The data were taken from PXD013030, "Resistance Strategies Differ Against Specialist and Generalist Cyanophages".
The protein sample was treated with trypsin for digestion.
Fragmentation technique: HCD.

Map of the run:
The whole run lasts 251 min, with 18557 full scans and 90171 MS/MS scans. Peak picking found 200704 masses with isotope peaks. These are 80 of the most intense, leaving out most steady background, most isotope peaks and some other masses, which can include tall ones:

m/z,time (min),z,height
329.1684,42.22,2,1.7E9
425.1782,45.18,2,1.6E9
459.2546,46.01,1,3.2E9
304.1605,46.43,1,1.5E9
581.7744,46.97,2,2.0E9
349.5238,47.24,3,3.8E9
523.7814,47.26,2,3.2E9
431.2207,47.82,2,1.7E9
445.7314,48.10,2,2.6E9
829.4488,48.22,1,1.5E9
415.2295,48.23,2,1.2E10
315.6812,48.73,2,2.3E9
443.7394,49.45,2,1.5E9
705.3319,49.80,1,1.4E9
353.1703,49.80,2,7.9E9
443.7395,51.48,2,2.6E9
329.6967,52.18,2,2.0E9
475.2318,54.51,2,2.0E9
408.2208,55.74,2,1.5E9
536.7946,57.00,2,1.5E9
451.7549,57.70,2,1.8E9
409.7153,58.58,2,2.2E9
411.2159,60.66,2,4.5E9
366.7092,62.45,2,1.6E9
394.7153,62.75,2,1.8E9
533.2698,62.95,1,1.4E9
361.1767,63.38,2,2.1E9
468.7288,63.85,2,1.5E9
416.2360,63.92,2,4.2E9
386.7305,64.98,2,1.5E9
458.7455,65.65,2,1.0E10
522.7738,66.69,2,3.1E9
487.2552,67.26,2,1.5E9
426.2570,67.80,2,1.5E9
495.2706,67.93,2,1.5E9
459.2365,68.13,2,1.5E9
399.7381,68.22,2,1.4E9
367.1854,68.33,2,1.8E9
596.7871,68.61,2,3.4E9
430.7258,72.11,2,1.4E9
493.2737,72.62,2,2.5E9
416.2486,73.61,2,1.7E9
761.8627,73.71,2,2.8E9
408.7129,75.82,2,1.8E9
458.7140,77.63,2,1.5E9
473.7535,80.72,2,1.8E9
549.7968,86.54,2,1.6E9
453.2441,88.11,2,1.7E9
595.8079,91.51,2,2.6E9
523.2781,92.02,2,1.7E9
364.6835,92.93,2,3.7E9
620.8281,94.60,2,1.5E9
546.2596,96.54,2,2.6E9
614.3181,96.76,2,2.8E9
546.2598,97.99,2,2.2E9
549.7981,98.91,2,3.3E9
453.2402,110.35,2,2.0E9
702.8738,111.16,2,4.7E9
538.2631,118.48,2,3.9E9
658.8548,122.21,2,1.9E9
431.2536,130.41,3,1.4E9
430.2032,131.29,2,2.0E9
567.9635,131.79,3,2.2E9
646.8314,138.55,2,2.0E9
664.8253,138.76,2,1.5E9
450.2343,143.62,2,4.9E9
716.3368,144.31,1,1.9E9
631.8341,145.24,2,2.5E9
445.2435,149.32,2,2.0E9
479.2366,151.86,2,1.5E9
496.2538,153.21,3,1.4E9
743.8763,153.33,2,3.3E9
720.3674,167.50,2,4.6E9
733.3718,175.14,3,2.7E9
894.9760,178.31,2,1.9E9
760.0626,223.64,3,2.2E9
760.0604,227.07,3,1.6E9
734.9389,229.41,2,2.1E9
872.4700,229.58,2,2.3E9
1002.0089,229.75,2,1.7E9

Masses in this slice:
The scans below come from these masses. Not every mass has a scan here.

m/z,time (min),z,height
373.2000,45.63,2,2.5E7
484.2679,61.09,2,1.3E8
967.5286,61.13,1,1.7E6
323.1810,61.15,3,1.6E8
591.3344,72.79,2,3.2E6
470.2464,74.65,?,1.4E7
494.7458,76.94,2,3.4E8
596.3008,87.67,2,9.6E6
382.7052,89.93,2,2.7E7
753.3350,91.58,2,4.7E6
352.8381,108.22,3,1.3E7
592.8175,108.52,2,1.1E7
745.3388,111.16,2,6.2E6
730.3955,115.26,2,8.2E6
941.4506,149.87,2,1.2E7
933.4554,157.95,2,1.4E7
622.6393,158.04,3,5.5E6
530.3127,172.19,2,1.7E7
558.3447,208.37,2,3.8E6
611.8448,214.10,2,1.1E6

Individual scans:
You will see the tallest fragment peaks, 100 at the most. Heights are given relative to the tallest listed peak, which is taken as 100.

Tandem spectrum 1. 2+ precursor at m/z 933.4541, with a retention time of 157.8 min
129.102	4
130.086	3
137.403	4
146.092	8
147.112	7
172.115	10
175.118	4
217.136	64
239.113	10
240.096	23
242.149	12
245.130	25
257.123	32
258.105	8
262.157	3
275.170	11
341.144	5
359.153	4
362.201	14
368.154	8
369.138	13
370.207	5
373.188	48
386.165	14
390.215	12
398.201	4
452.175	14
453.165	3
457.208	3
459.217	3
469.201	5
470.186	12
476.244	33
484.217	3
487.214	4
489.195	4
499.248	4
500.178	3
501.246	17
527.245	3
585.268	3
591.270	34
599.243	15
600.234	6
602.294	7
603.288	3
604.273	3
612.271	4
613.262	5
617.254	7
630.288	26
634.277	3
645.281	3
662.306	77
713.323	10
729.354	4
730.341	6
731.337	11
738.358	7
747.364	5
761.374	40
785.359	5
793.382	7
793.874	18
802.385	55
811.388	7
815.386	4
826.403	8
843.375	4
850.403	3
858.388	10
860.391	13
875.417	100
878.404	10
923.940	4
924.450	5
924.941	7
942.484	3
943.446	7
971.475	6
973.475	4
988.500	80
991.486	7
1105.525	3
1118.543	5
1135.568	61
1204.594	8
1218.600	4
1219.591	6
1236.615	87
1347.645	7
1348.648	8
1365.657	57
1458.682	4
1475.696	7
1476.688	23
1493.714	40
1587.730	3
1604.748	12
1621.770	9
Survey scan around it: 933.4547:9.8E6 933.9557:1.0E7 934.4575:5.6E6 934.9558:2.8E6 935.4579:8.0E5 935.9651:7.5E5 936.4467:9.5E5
Annotation: 147.112 y1, 275.170 y3, 362.201 y4, 476.244 y5, 591.270 y6, 662.306 y7, 761.374 y8, 875.417 y9, 988.500 y10, 1135.568 y11, 1236.615 y12, 1365.657 y13, 1493.714 y14, 747.364 y14(2+), 1621.770 y15, 811.388 y15(2+), 245.130 b2, 373.188 b3, 501.246 b4, 630.288 b5, 731.337 b6, 878.404 b7, 991.486 b8, 1105.525 b9, 1204.594 b10, 129.102 y1-H2O, 130.086 y1-NH3, 459.217 y5-NH3, 645.281 y7-NH3, 858.388 y9-NH3, 971.475 y10-NH3, 1118.543 y11-NH3, 1218.600 y12-H2O, 1219.591 y12-NH3, 1347.645 y13-H2O, 1475.696 y14-H2O, 1476.688 y14-NH3, 738.358 y14-H2O(2+), 1604.748 y15-NH3, 802.385 y15-H2O(2+), 484.217 b4-NH3, 613.262 b5-NH3, 713.323 b6-H2O, 860.391 b7-H2O, 973.475 b8-H2O, 217.136 a2, 602.294 a5, 850.403 a7, 924.450 parent-H2O(2+), 924.941 parent-NH3(2+), 240.096 internal-QE-H2O, 242.149 internal-IQ, 257.123 internal-QQ, 258.105 internal-QE, 341.144 internal-QET-H2O, 359.153 internal-QET, 368.154 internal-QQE-H2O, 370.207 internal-IQQ, 386.165 internal-QQE, 487.214 internal-QQET, 499.248 internal-IQQE, 1348.648 y13-H2O 13C
First choice: MIQQETFLNVADNSGAK
How sure: near certain

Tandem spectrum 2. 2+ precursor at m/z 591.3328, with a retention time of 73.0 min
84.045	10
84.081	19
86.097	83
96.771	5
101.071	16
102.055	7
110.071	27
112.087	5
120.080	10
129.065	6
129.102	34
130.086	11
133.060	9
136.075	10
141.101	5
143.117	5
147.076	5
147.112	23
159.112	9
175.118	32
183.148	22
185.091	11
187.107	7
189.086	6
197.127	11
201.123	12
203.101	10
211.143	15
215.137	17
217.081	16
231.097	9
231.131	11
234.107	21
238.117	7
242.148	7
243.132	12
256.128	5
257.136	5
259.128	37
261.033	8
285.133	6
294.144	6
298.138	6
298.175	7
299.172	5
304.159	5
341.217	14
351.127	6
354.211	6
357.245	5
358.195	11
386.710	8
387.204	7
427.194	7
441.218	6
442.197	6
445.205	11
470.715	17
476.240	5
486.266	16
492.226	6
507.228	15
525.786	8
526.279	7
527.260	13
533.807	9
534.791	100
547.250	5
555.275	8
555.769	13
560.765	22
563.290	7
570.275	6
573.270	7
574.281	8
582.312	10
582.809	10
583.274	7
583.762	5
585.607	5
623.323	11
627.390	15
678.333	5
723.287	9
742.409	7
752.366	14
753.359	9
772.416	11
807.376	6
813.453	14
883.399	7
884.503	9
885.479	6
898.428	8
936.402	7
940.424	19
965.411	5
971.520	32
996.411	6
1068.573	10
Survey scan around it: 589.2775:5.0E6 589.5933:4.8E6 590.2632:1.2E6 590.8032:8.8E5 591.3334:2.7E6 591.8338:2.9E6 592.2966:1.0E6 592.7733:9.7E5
Annotation: 147.112 y1, 357.245 y3, 627.390 y5, 813.453 y7, 971.520 y9, 486.266 y9(2+), 1068.573 y10, 534.791 y10(2+), 211.143 b2, 298.175 b3, 555.275 b6, 129.102 y1-H2O, 130.086 y1-NH3, 525.786 y10-H2O(2+), 526.279 y10-NH3(2+), 183.148 a2, 238.117 internal-PSA-H2O, 256.128 internal-PSA, 84.081 K-NH3 immonium, 86.097 L/I immonium, 112.087 R-NH3 immonium
First choice: LPSAADNRPLK
How sure: near certain

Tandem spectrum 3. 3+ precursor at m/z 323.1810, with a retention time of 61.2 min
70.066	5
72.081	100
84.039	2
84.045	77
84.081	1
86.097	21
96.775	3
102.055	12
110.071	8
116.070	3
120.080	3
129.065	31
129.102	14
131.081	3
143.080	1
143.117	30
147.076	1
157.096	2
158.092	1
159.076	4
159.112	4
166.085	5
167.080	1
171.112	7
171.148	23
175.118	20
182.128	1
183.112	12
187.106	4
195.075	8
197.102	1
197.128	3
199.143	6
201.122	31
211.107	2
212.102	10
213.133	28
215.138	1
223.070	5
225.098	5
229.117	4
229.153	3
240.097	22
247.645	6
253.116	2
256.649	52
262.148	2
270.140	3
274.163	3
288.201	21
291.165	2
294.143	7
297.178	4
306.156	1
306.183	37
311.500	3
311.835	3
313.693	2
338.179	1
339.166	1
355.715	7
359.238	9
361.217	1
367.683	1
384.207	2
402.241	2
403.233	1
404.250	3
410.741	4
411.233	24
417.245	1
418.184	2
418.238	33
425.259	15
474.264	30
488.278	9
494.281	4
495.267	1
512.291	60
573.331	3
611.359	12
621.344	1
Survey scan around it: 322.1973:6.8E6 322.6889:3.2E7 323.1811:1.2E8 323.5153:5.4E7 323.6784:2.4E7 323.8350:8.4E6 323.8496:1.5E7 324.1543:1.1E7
Annotation: 175.118 y1, 288.201 y2, 425.259 y3, 213.133 y3(2+), 512.291 y4, 256.649 y4(2+), 611.359 y5, 306.183 y5(2+), 355.715 y6(2+), 158.092 y1-NH3, 494.281 y4-H2O, 495.267 y4-NH3, 247.645 y4-H2O(2+), 297.178 y5-H2O(2+), 410.741 y7-H2O(2+), 411.233 y7-NH3(2+), 240.097 b2-H2O, 339.166 b3-H2O, 102.055 a1, 159.112 internal-VS-CO, 171.148 internal-VV-CO, 187.106 internal-VS, 197.102 internal-SH-CO, 199.143 internal-VV, 225.098 internal-SH, 338.179 internal-SHL, 72.081 V immonium, 84.045 E-H2O immonium, 86.097 L/I immonium, 110.071 H immonium
First choice: EQVVSHLR
How sure: near certain

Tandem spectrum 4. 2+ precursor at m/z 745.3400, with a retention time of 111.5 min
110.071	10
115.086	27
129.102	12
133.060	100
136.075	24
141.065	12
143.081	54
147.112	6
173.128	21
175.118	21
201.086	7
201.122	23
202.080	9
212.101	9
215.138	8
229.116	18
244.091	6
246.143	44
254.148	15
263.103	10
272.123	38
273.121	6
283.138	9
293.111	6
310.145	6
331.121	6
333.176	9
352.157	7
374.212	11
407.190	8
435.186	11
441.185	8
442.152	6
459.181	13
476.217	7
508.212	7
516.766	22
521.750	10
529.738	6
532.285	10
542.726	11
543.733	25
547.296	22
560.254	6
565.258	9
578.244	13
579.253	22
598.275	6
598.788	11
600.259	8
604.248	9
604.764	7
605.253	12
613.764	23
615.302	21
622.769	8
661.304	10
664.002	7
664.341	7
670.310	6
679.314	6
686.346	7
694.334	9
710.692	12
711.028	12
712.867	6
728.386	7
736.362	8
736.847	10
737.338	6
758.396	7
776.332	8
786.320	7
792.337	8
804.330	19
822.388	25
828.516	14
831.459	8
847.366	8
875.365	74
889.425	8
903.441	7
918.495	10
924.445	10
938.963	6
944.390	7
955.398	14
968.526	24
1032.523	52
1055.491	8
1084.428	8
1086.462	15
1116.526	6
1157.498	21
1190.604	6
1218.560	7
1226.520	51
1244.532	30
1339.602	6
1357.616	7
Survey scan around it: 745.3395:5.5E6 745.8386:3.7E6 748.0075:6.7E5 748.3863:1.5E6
Annotation: 133.060 y1, 246.143 y2, 333.176 y3, 615.302 y6, 686.346 y7, 924.445 y9, 1055.491 y10, 1218.560 y11, 143.081 b2, 272.123 b3, 435.186 b4, 804.330 b7, 875.365 b8, 1086.462 b10, 543.733 b10(2+), 1157.498 b11, 579.253 b11(2+), 1244.532 b12, 622.769 b12(2+), 1357.616 b13, 679.314 b13(2+), 229.116 y2-NH3, 598.275 y6-NH3, 786.320 b7-H2O, 1226.520 b12-H2O, 613.764 b12-H2O(2+), 1339.602 b13-H2O, 670.310 b13-H2O(2+), 115.086 a2, 407.190 a4, 776.332 a7, 173.128 internal-SL-CO, 201.086 internal-AE, 201.122 internal-SL, 212.101 internal-PN, 273.121 internal-NAS, 283.138 internal-APN, 293.111 internal-EY, 110.071 H immonium, 136.075 Y immonium
First choice: AAEYMTHAPNASLN
How sure: likely
Other possibilities: AAEYMTHAPNASIN, long shot
The I/L forms fit the peaks equally well.

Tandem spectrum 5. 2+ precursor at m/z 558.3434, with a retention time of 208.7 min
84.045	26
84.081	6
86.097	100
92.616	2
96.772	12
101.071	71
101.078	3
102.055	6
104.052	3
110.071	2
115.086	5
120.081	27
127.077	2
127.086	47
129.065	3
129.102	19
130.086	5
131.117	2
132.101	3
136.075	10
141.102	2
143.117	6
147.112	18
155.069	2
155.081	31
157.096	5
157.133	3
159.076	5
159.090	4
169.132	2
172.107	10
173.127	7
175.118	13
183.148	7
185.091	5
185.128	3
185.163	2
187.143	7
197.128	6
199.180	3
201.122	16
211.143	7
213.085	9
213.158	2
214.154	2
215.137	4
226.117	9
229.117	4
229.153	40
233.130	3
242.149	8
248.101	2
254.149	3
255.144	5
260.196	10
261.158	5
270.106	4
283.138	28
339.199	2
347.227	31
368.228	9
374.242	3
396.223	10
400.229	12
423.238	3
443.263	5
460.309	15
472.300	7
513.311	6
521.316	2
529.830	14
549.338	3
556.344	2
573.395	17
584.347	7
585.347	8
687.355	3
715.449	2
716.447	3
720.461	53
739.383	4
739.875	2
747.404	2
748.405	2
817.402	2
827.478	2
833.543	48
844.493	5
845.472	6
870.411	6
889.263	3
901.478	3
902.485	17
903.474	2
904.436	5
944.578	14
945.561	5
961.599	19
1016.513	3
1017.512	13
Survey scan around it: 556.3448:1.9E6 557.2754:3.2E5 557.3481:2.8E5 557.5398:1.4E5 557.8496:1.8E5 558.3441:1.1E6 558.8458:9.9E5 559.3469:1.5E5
Annotation: 147.112 y1, 260.196 y2, 347.227 y3, 460.309 y4, 573.395 y5, 720.461 y6, 833.543 y7, 961.599 y8, 529.830 y9(2+), 155.081 b2, 283.138 b3, 396.223 b4, 129.102 y1-H2O, 130.086 y1-NH3, 944.578 y8-NH3, 472.300 y8-H2O(2+), 521.316 y9-NH3(2+), 127.086 a2, 255.144 a3, 368.228 a4, 549.338 parent-H2O(2+), 173.127 internal-LS-CO, 201.122 internal-LS, 214.154 internal-QL-CO, 226.117 internal-PQ, 242.149 internal-QL, 261.158 internal-LF, 339.199 internal-PQL, 374.242 internal-LFL, 84.045 Q-NH3 immonium, 84.081 K-NH3 immonium, 86.097 L/I immonium, 101.071 Q immonium, 120.081 F immonium
First choice: GPQLFLLSLK
How sure: near certain

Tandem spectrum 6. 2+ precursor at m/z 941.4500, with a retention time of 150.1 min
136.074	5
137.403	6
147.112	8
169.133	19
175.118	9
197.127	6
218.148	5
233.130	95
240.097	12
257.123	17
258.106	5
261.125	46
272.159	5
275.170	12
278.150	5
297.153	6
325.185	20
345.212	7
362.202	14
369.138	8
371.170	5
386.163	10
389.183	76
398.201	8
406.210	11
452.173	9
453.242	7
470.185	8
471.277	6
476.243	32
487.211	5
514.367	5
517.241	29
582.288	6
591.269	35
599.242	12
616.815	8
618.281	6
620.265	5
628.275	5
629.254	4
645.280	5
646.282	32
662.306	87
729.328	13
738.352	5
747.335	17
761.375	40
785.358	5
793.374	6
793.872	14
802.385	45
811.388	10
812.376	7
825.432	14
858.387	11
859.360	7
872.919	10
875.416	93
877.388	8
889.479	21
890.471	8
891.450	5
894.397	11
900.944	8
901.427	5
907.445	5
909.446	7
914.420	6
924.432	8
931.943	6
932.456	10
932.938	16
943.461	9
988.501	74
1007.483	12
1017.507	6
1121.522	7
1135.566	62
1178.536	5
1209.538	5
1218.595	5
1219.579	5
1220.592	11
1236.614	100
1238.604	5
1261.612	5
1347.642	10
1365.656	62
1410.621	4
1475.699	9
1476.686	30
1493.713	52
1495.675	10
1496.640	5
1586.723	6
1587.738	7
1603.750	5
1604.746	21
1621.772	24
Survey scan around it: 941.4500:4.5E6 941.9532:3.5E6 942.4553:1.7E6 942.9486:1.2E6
Relative to scan 1, this peptide measures about 15.99 Da heavier. Shared peaks include that scan's y9, y10, y11, y12, y13, y14, y15 and y15(2+). Shifted by that mass: scan 1's b2 to 261.125, b3 to 389.183, b4 to 517.241, b5 to 646.282, b6 to 747.335.
Annotation: 147.112 y1, 218.148 y2, 275.170 y3, 362.202 y4, 476.243 y5, 591.269 y6, 662.306 y7, 761.375 y8, 875.416 y9, 988.501 y10, 1135.566 y11, 1236.614 y12, 1365.656 y13, 1493.713 y14, 1621.772 y15, 811.388 y15(2+), 261.125 b2, 389.183 b3, 517.241 b4, 646.282 b5, 747.335 b6, 894.397 b7, 1007.483 b8, 1121.522 b9, 1220.592 b10, 645.280 y7-NH3, 858.387 y9-NH3, 1218.595 y12-H2O, 1219.579 y12-NH3, 1347.642 y13-H2O, 1475.699 y14-H2O, 1476.686 y14-NH3, 738.352 y14-H2O(2+), 1603.750 y15-H2O, 1604.746 y15-NH3, 802.385 y15-H2O(2+), 197.127 b2-CH4SO, 325.185 b3-CH4SO, 371.170 b3-H2O, 453.242 b4-CH4SO, 582.288 b5-CH4SO, 628.275 b5-H2O, 629.254 b5-NH3, 233.130 a2, 909.446 parent-CH4SO(2+), 932.938 parent-NH3(2+), 240.097 internal-QE-H2O, 257.123 internal-QQ, 258.106 internal-QE, 386.163 internal-QQE, 487.211 internal-QQET
First choice: M(ox)IQQETFLNVADNSGAK
How sure: near certain

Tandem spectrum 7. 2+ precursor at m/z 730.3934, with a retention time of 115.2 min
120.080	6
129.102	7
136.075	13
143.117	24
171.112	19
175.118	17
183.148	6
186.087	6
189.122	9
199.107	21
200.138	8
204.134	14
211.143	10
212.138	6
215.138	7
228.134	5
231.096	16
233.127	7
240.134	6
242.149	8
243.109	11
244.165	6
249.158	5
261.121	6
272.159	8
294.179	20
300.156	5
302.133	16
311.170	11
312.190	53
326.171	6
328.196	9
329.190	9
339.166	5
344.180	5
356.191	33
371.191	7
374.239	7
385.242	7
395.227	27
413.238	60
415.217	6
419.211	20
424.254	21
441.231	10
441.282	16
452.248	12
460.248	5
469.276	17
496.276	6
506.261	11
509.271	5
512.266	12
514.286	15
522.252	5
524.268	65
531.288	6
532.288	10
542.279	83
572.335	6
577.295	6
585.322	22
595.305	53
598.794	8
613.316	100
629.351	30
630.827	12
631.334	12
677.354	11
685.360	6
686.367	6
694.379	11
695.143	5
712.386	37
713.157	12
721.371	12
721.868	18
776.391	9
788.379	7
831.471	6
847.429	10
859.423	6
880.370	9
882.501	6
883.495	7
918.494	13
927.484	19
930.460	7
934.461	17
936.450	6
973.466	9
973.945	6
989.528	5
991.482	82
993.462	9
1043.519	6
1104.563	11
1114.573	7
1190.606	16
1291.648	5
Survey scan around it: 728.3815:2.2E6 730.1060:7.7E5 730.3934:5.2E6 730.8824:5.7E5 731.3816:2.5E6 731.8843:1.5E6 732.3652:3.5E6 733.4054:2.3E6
Annotation: 204.134 y2, 374.239 y4, 572.335 y6, 629.351 y7, 171.112 b2, 242.149 b3, 356.191 b4, 469.276 b5, 129.102 y1-H2O, 339.166 b4-NH3, 452.248 b5-NH3, 509.271 b6-NH3, 143.117 a2, 328.196 a4, 441.282 a5
First choice: LGANIGTAMGPTGLGK isolated at M+2
How sure: very likely

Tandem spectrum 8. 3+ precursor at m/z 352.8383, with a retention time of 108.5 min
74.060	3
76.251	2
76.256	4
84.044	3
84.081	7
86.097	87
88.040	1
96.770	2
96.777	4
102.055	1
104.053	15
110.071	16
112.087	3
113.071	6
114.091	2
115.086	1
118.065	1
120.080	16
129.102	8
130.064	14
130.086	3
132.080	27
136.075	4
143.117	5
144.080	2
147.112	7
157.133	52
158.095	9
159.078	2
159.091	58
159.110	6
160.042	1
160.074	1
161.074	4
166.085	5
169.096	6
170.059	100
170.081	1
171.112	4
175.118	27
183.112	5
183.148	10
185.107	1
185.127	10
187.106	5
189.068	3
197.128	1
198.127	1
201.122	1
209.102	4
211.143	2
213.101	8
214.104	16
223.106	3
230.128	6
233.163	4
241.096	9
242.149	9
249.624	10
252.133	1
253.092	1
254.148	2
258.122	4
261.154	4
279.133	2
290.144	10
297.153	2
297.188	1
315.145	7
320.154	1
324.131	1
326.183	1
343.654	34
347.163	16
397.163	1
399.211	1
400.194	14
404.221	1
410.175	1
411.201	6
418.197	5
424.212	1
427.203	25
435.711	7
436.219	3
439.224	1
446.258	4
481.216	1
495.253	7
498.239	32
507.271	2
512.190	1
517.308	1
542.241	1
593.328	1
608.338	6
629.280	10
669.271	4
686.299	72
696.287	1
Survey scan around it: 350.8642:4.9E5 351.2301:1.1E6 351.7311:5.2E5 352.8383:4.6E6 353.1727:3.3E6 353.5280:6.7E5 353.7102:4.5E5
Annotation: 175.118 y1, 290.144 y2, 427.203 y3, 214.104 y3(2+), 498.239 y4, 249.624 y4(2+), 629.280 y5, 315.145 y5(2+), 686.299 y6, 343.654 y6(2+), 400.194 y7(2+), 435.711 y8(2+), 258.122 b2, 410.175 y3-NH3, 481.216 y4-NH3, 669.271 y6-NH3, 230.128 a2, 347.163 parent-NH3(3+), 143.117 internal-IG-CO, 157.133 internal-AI-CO, 161.074 internal-GM-CO, 171.112 internal-IG, 185.127 internal-AI, 189.068 internal-GM, 209.102 internal-AH, 242.149 internal-AIG, 253.092 internal-HD, 397.163 internal-GMAH, 86.097 L/I immonium, 88.040 D immonium, 104.053 M immonium, 110.071 H immonium, 112.087 R-NH3 immonium, 159.091 W immonium
First choice: WAIGMAHDR
How sure: near certain

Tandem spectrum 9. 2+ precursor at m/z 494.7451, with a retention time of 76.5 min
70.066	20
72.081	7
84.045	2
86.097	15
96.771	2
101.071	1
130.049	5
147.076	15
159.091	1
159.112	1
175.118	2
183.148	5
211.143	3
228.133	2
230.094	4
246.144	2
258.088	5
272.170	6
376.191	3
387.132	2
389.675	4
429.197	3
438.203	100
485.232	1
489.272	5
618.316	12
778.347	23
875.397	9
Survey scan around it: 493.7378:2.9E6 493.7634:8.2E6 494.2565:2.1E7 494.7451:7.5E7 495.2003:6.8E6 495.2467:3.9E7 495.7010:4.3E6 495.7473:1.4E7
Annotation: -
First choice: unassigned

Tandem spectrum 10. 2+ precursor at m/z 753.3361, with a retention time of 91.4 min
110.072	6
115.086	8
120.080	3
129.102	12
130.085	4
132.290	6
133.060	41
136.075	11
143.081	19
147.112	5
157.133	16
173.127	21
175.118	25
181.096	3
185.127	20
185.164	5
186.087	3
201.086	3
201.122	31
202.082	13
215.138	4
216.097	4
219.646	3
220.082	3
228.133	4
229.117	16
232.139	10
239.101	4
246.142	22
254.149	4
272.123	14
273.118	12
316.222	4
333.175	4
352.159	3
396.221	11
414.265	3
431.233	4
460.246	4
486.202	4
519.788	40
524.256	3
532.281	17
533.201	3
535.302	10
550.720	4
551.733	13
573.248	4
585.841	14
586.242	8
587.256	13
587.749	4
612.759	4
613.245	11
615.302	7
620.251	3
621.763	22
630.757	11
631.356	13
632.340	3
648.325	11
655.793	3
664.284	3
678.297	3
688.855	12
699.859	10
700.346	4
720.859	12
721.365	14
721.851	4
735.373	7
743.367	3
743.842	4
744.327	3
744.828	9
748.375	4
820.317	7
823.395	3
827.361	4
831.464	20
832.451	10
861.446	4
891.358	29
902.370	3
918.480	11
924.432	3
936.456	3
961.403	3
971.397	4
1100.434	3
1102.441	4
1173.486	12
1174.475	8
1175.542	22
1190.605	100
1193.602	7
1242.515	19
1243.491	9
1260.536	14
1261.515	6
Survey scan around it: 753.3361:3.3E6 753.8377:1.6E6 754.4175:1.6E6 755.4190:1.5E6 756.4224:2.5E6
Annotation: 133.060 y1, 246.142 y2, 333.175 y3, 615.302 y6, 823.395 y8, 924.432 y9, 143.081 b2, 272.123 b3, 820.317 b7, 891.358 b8, 1102.441 b10, 551.733 b10(2+), 1173.486 b11, 587.256 b11(2+), 1260.536 b12, 630.757 b12(2+), 228.133 y2-H2O, 229.117 y2-NH3, 827.361 b8-CH4SO, 1242.515 b12-H2O, 1243.491 b12-NH3, 621.763 b12-H2O(2+), 678.297 b13-H2O(2+), 115.086 a2, 744.327 parent-H2O(2+), 744.828 parent-NH3(2+), 273.118 internal-NAS, 110.072 H immonium, 136.075 Y immonium
First choice: AAEYM(ox)THAPNASLN
How sure: likely
Other possibilities: AAEYM(ox)THAPNASIN, long shot
The I/L forms fit the peaks equally well.

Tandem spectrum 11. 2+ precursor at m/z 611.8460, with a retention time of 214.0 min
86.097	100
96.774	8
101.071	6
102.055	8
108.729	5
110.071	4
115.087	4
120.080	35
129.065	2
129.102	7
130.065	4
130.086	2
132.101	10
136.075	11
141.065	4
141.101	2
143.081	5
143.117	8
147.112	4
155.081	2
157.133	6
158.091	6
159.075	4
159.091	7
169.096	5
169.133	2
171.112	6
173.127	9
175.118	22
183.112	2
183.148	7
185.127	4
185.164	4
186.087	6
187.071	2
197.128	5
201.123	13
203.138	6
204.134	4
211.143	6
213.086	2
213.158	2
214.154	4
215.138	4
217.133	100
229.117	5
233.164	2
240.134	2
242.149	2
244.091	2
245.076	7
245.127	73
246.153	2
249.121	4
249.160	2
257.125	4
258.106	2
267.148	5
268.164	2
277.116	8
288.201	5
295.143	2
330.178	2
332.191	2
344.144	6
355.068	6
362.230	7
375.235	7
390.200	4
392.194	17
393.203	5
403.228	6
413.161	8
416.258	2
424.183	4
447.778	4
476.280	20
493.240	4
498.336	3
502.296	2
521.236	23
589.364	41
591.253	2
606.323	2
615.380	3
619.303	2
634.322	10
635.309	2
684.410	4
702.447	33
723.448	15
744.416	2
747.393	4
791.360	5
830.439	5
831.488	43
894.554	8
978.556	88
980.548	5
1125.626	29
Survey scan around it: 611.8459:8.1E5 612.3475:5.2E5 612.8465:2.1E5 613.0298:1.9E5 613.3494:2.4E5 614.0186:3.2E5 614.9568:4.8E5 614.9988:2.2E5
Annotation: 175.118 y1, 288.201 y2, 375.235 y3, 476.280 y4, 589.364 y5, 702.447 y6, 831.488 y7, 978.556 y8, 1125.626 y9, 245.127 b2, 392.194 b3, 521.236 b4, 634.322 b5, 158.091 y1-NH3, 830.439 b7-H2O, 217.133 a2, 493.240 a4, 606.323 a5, 173.127 internal-SI-CO, 183.112 internal-SI-H2O, 197.128 internal-IT-H2O, 201.123 internal-SI, 215.138 internal-IT, 249.121 internal-FE-CO, 267.148 internal-FF-CO, 277.116 internal-FE, 295.143 internal-FF, 390.200 internal-FEI, 424.183 internal-FFE, 86.097 L/I immonium, 102.055 E immonium, 120.080 F immonium
First choice: PFFEIITSIR
How sure: near certain

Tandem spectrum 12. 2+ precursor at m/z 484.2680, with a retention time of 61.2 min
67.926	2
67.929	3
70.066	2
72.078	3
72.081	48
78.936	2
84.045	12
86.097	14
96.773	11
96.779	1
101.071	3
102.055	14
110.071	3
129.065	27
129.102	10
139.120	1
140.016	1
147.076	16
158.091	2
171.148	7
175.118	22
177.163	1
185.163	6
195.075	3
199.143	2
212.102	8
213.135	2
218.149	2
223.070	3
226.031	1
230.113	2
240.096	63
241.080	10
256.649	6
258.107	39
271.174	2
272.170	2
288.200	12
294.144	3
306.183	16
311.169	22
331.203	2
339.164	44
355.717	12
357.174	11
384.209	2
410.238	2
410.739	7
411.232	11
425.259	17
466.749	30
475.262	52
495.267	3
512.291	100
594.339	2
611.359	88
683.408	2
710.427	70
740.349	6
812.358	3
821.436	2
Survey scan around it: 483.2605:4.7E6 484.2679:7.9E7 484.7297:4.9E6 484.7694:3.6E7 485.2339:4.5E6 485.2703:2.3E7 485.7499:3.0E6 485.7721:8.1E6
The same neutral mass as scan 3, in a different charge state and at about the same time. Shared peaks include that scan's y1, y2, y3, y4, y4(2+), y5, y5(2+) and y6(2+).
Annotation: 175.118 y1, 288.200 y2, 425.259 y3, 512.291 y4, 256.649 y4(2+), 611.359 y5, 306.183 y5(2+), 710.427 y6, 355.717 y6(2+), 258.107 b2, 357.174 b3, 158.091 y1-NH3, 271.174 y2-NH3, 495.267 y4-NH3, 410.739 y7-H2O(2+), 411.232 y7-NH3(2+), 240.096 b2-H2O, 241.080 b2-NH3, 339.164 b3-H2O, 102.055 a1, 230.113 a2, 475.262 parent-H2O(2+), 171.148 internal-VV-CO, 199.143 internal-VV, 72.081 V immonium, 84.045 E-H2O immonium, 86.097 L/I immonium, 101.071 Q immonium, 110.071 H immonium
First choice: EQVVSHLR
How sure: near certain

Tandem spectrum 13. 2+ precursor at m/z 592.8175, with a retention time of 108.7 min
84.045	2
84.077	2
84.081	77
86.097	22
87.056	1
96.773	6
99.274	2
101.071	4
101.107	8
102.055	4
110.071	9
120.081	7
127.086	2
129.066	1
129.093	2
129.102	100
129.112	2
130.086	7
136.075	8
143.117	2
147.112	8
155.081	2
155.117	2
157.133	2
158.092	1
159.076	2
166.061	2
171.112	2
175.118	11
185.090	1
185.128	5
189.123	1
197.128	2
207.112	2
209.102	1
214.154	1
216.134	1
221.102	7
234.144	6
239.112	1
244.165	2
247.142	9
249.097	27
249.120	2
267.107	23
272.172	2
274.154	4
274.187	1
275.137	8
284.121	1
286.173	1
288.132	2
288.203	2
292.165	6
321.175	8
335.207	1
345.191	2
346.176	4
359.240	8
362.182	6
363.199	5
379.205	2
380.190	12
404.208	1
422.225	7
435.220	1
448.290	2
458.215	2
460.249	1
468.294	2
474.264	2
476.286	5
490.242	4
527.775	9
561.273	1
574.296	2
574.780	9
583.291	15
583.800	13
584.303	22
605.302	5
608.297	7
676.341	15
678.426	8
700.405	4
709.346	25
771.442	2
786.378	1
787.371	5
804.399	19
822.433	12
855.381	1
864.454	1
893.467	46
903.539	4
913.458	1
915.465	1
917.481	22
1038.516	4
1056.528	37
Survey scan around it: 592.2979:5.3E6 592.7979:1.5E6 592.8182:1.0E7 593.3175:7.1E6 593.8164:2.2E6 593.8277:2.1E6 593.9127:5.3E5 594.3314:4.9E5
Annotation: 147.112 y1, 234.144 y2, 321.175 y3, 422.225 y4, 608.297 y5, 709.346 y6, 822.433 y7, 893.467 y8, 1056.528 y9, 292.165 b2, 363.199 b3, 476.286 b4, 864.454 b7, 1038.516 b9, 129.102 y1-H2O, 130.086 y1-NH3, 216.134 y2-H2O, 404.208 y4-H2O, 274.154 b2-H2O, 275.137 b2-NH3, 345.191 b3-H2O, 346.176 b3-NH3, 101.107 a1, 335.207 a3, 448.290 a4, 584.303 parent-NH3(2+), 286.173 internal-AIT, 84.081 K-NH3 immonium, 86.097 L/I immonium, 136.075 Y immonium
First choice: KYAITWTSSK
How sure: near certain

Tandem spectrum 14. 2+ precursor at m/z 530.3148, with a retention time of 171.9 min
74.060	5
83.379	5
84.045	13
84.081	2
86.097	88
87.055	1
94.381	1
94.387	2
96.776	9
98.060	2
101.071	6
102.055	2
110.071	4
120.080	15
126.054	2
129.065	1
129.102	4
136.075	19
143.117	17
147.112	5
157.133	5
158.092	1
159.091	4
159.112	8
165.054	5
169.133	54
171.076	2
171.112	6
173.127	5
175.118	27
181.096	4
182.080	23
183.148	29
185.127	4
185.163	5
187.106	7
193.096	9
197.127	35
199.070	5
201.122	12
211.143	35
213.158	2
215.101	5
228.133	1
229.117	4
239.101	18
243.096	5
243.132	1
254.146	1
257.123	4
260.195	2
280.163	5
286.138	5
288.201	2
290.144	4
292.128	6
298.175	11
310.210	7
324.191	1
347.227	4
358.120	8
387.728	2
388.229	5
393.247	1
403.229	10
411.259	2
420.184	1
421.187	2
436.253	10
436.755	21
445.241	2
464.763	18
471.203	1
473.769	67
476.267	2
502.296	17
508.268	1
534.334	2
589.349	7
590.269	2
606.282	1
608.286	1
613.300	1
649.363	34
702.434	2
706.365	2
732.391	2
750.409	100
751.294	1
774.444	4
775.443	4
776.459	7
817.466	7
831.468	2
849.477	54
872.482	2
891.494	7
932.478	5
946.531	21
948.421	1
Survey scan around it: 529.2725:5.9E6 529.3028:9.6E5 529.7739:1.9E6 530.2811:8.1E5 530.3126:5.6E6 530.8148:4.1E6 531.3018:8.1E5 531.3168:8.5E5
Annotation: 175.118 y1, 290.144 y2, 403.229 y3, 502.296 y4, 649.363 y5, 750.409 y6, 849.477 y7, 946.531 y8, 473.769 y8(2+), 211.143 b2, 310.210 b3, 411.259 b4, 158.092 y1-NH3, 831.468 y7-H2O, 464.763 y8-H2O(2+), 393.247 b4-H2O, 183.148 a2, 169.133 internal-PV-CO, 173.127 internal-VT-CO, 185.163 internal-VL-CO, 197.127 internal-PV, 201.122 internal-VT, 213.158 internal-VL, 229.117 internal-LD, 280.163 internal-PVT-H2O, 298.175 internal-PVT, 445.241 internal-PVTF, 74.060 T immonium, 86.097 L/I immonium, 120.080 F immonium
First choice: LPVTFVLDR
How sure: very likely

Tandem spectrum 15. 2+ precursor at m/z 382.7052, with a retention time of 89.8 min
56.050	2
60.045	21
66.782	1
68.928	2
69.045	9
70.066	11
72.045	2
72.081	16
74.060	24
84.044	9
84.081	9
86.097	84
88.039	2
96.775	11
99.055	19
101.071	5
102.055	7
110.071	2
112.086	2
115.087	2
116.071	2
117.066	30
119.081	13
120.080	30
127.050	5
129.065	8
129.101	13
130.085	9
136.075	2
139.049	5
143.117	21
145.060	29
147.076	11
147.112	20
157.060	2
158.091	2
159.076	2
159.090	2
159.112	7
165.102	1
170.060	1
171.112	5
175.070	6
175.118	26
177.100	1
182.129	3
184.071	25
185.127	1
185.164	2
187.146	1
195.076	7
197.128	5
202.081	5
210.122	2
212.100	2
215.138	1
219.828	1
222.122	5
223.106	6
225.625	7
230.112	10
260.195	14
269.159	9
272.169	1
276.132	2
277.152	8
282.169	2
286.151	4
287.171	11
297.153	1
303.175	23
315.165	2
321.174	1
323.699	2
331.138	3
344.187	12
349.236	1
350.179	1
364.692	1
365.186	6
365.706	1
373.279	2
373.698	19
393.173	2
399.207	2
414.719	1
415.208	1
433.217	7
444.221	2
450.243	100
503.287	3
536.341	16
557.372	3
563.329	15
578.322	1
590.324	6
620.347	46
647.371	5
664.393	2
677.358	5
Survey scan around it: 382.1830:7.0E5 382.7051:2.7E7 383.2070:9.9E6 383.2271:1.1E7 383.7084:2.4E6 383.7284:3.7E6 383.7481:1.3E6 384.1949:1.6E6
Annotation: 175.118 y1, 303.175 y2, 450.243 y3, 563.329 y4, 282.169 y4(2+), 620.347 y5, 145.060 b2, 202.081 b3, 315.165 b4, 158.091 y1-NH3, 286.151 y2-NH3, 433.217 y3-NH3, 127.050 b2-H2O, 184.071 b3-H2O, 297.153 b4-H2O, 444.221 b5-H2O, 117.066 a2, 287.171 a4, 373.698 parent-H2O(2+), 143.117 internal-GL-CO, 171.112 internal-GL, 276.132 internal-FQ, 60.045 S immonium, 84.044 Q-NH3 immonium, 86.097 L/I immonium, 101.071 Q immonium, 112.086 R-NH3 immonium, 120.080 F immonium
First choice: GSGLFQR
How sure: very likely

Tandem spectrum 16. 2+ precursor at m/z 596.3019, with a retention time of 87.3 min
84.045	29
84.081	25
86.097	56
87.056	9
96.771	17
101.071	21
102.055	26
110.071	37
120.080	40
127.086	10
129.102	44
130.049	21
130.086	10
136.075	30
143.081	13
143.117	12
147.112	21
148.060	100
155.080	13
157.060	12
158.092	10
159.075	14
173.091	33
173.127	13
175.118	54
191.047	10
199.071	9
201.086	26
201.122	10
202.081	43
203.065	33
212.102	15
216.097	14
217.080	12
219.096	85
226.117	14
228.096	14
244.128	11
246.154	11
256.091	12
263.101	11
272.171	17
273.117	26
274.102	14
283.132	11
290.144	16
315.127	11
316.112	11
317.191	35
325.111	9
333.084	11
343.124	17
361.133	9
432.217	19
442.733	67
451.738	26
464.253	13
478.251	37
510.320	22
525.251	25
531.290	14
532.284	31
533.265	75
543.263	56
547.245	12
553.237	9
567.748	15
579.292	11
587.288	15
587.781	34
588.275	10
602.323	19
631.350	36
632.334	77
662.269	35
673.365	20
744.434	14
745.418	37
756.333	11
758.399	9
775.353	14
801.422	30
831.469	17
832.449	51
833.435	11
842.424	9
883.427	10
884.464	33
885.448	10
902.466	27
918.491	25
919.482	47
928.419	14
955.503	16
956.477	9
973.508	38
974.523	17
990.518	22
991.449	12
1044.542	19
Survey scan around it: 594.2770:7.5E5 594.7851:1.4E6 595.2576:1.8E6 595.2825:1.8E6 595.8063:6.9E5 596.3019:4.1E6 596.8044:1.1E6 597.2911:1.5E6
Annotation: 148.060 y1, 219.096 y2, 531.290 b5, 602.323 b6, 673.365 b7, 801.422 b8, 902.466 b9, 451.738 b9(2+), 973.508 b10, 1044.542 b11, 130.049 y1-H2O, 201.086 y2-H2O, 884.464 b9-H2O, 885.448 b9-NH3, 442.733 b9-H2O(2+), 955.503 b10-H2O, 956.477 b10-NH3, 478.251 b10-H2O(2+), 226.117 internal-TAA-H2O, 244.128 internal-TAA, 84.045 E-H2O immonium, 84.081 K-NH3 immonium, 101.071 Q immonium, 102.055 E immonium, 120.080 F immonium
First choice: KGTPFAAQTAAE
How sure: near certain

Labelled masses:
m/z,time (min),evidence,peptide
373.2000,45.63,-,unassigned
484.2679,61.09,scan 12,EQVVSHLR
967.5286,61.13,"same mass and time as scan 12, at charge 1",EQVVSHLR
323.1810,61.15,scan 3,EQVVSHLR
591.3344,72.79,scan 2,LPSAADNRPLK
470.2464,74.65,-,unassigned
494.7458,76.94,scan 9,unassigned
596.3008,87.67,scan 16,KGTPFAAQTAAE
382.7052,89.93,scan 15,GSGLFQR
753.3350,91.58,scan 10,AAEYM(ox)THAPNASLN (I or L uncertain)
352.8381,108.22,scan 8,WAIGMAHDR
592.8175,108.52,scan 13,KYAITWTSSK
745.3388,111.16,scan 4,AAEYMTHAPNASLN (I or L uncertain)
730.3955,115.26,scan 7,LGANIGTAMGPTGLGK isolated at M+2
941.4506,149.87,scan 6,M(ox)IQQETFLNVADNSGAK
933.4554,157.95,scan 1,MIQQETFLNVADNSGAK
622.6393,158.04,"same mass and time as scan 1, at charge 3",MIQQETFLNVADNSGAK
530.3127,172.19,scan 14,LPVTFVLDR
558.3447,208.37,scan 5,GPQLFLLSLK
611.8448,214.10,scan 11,PFFEIITSIR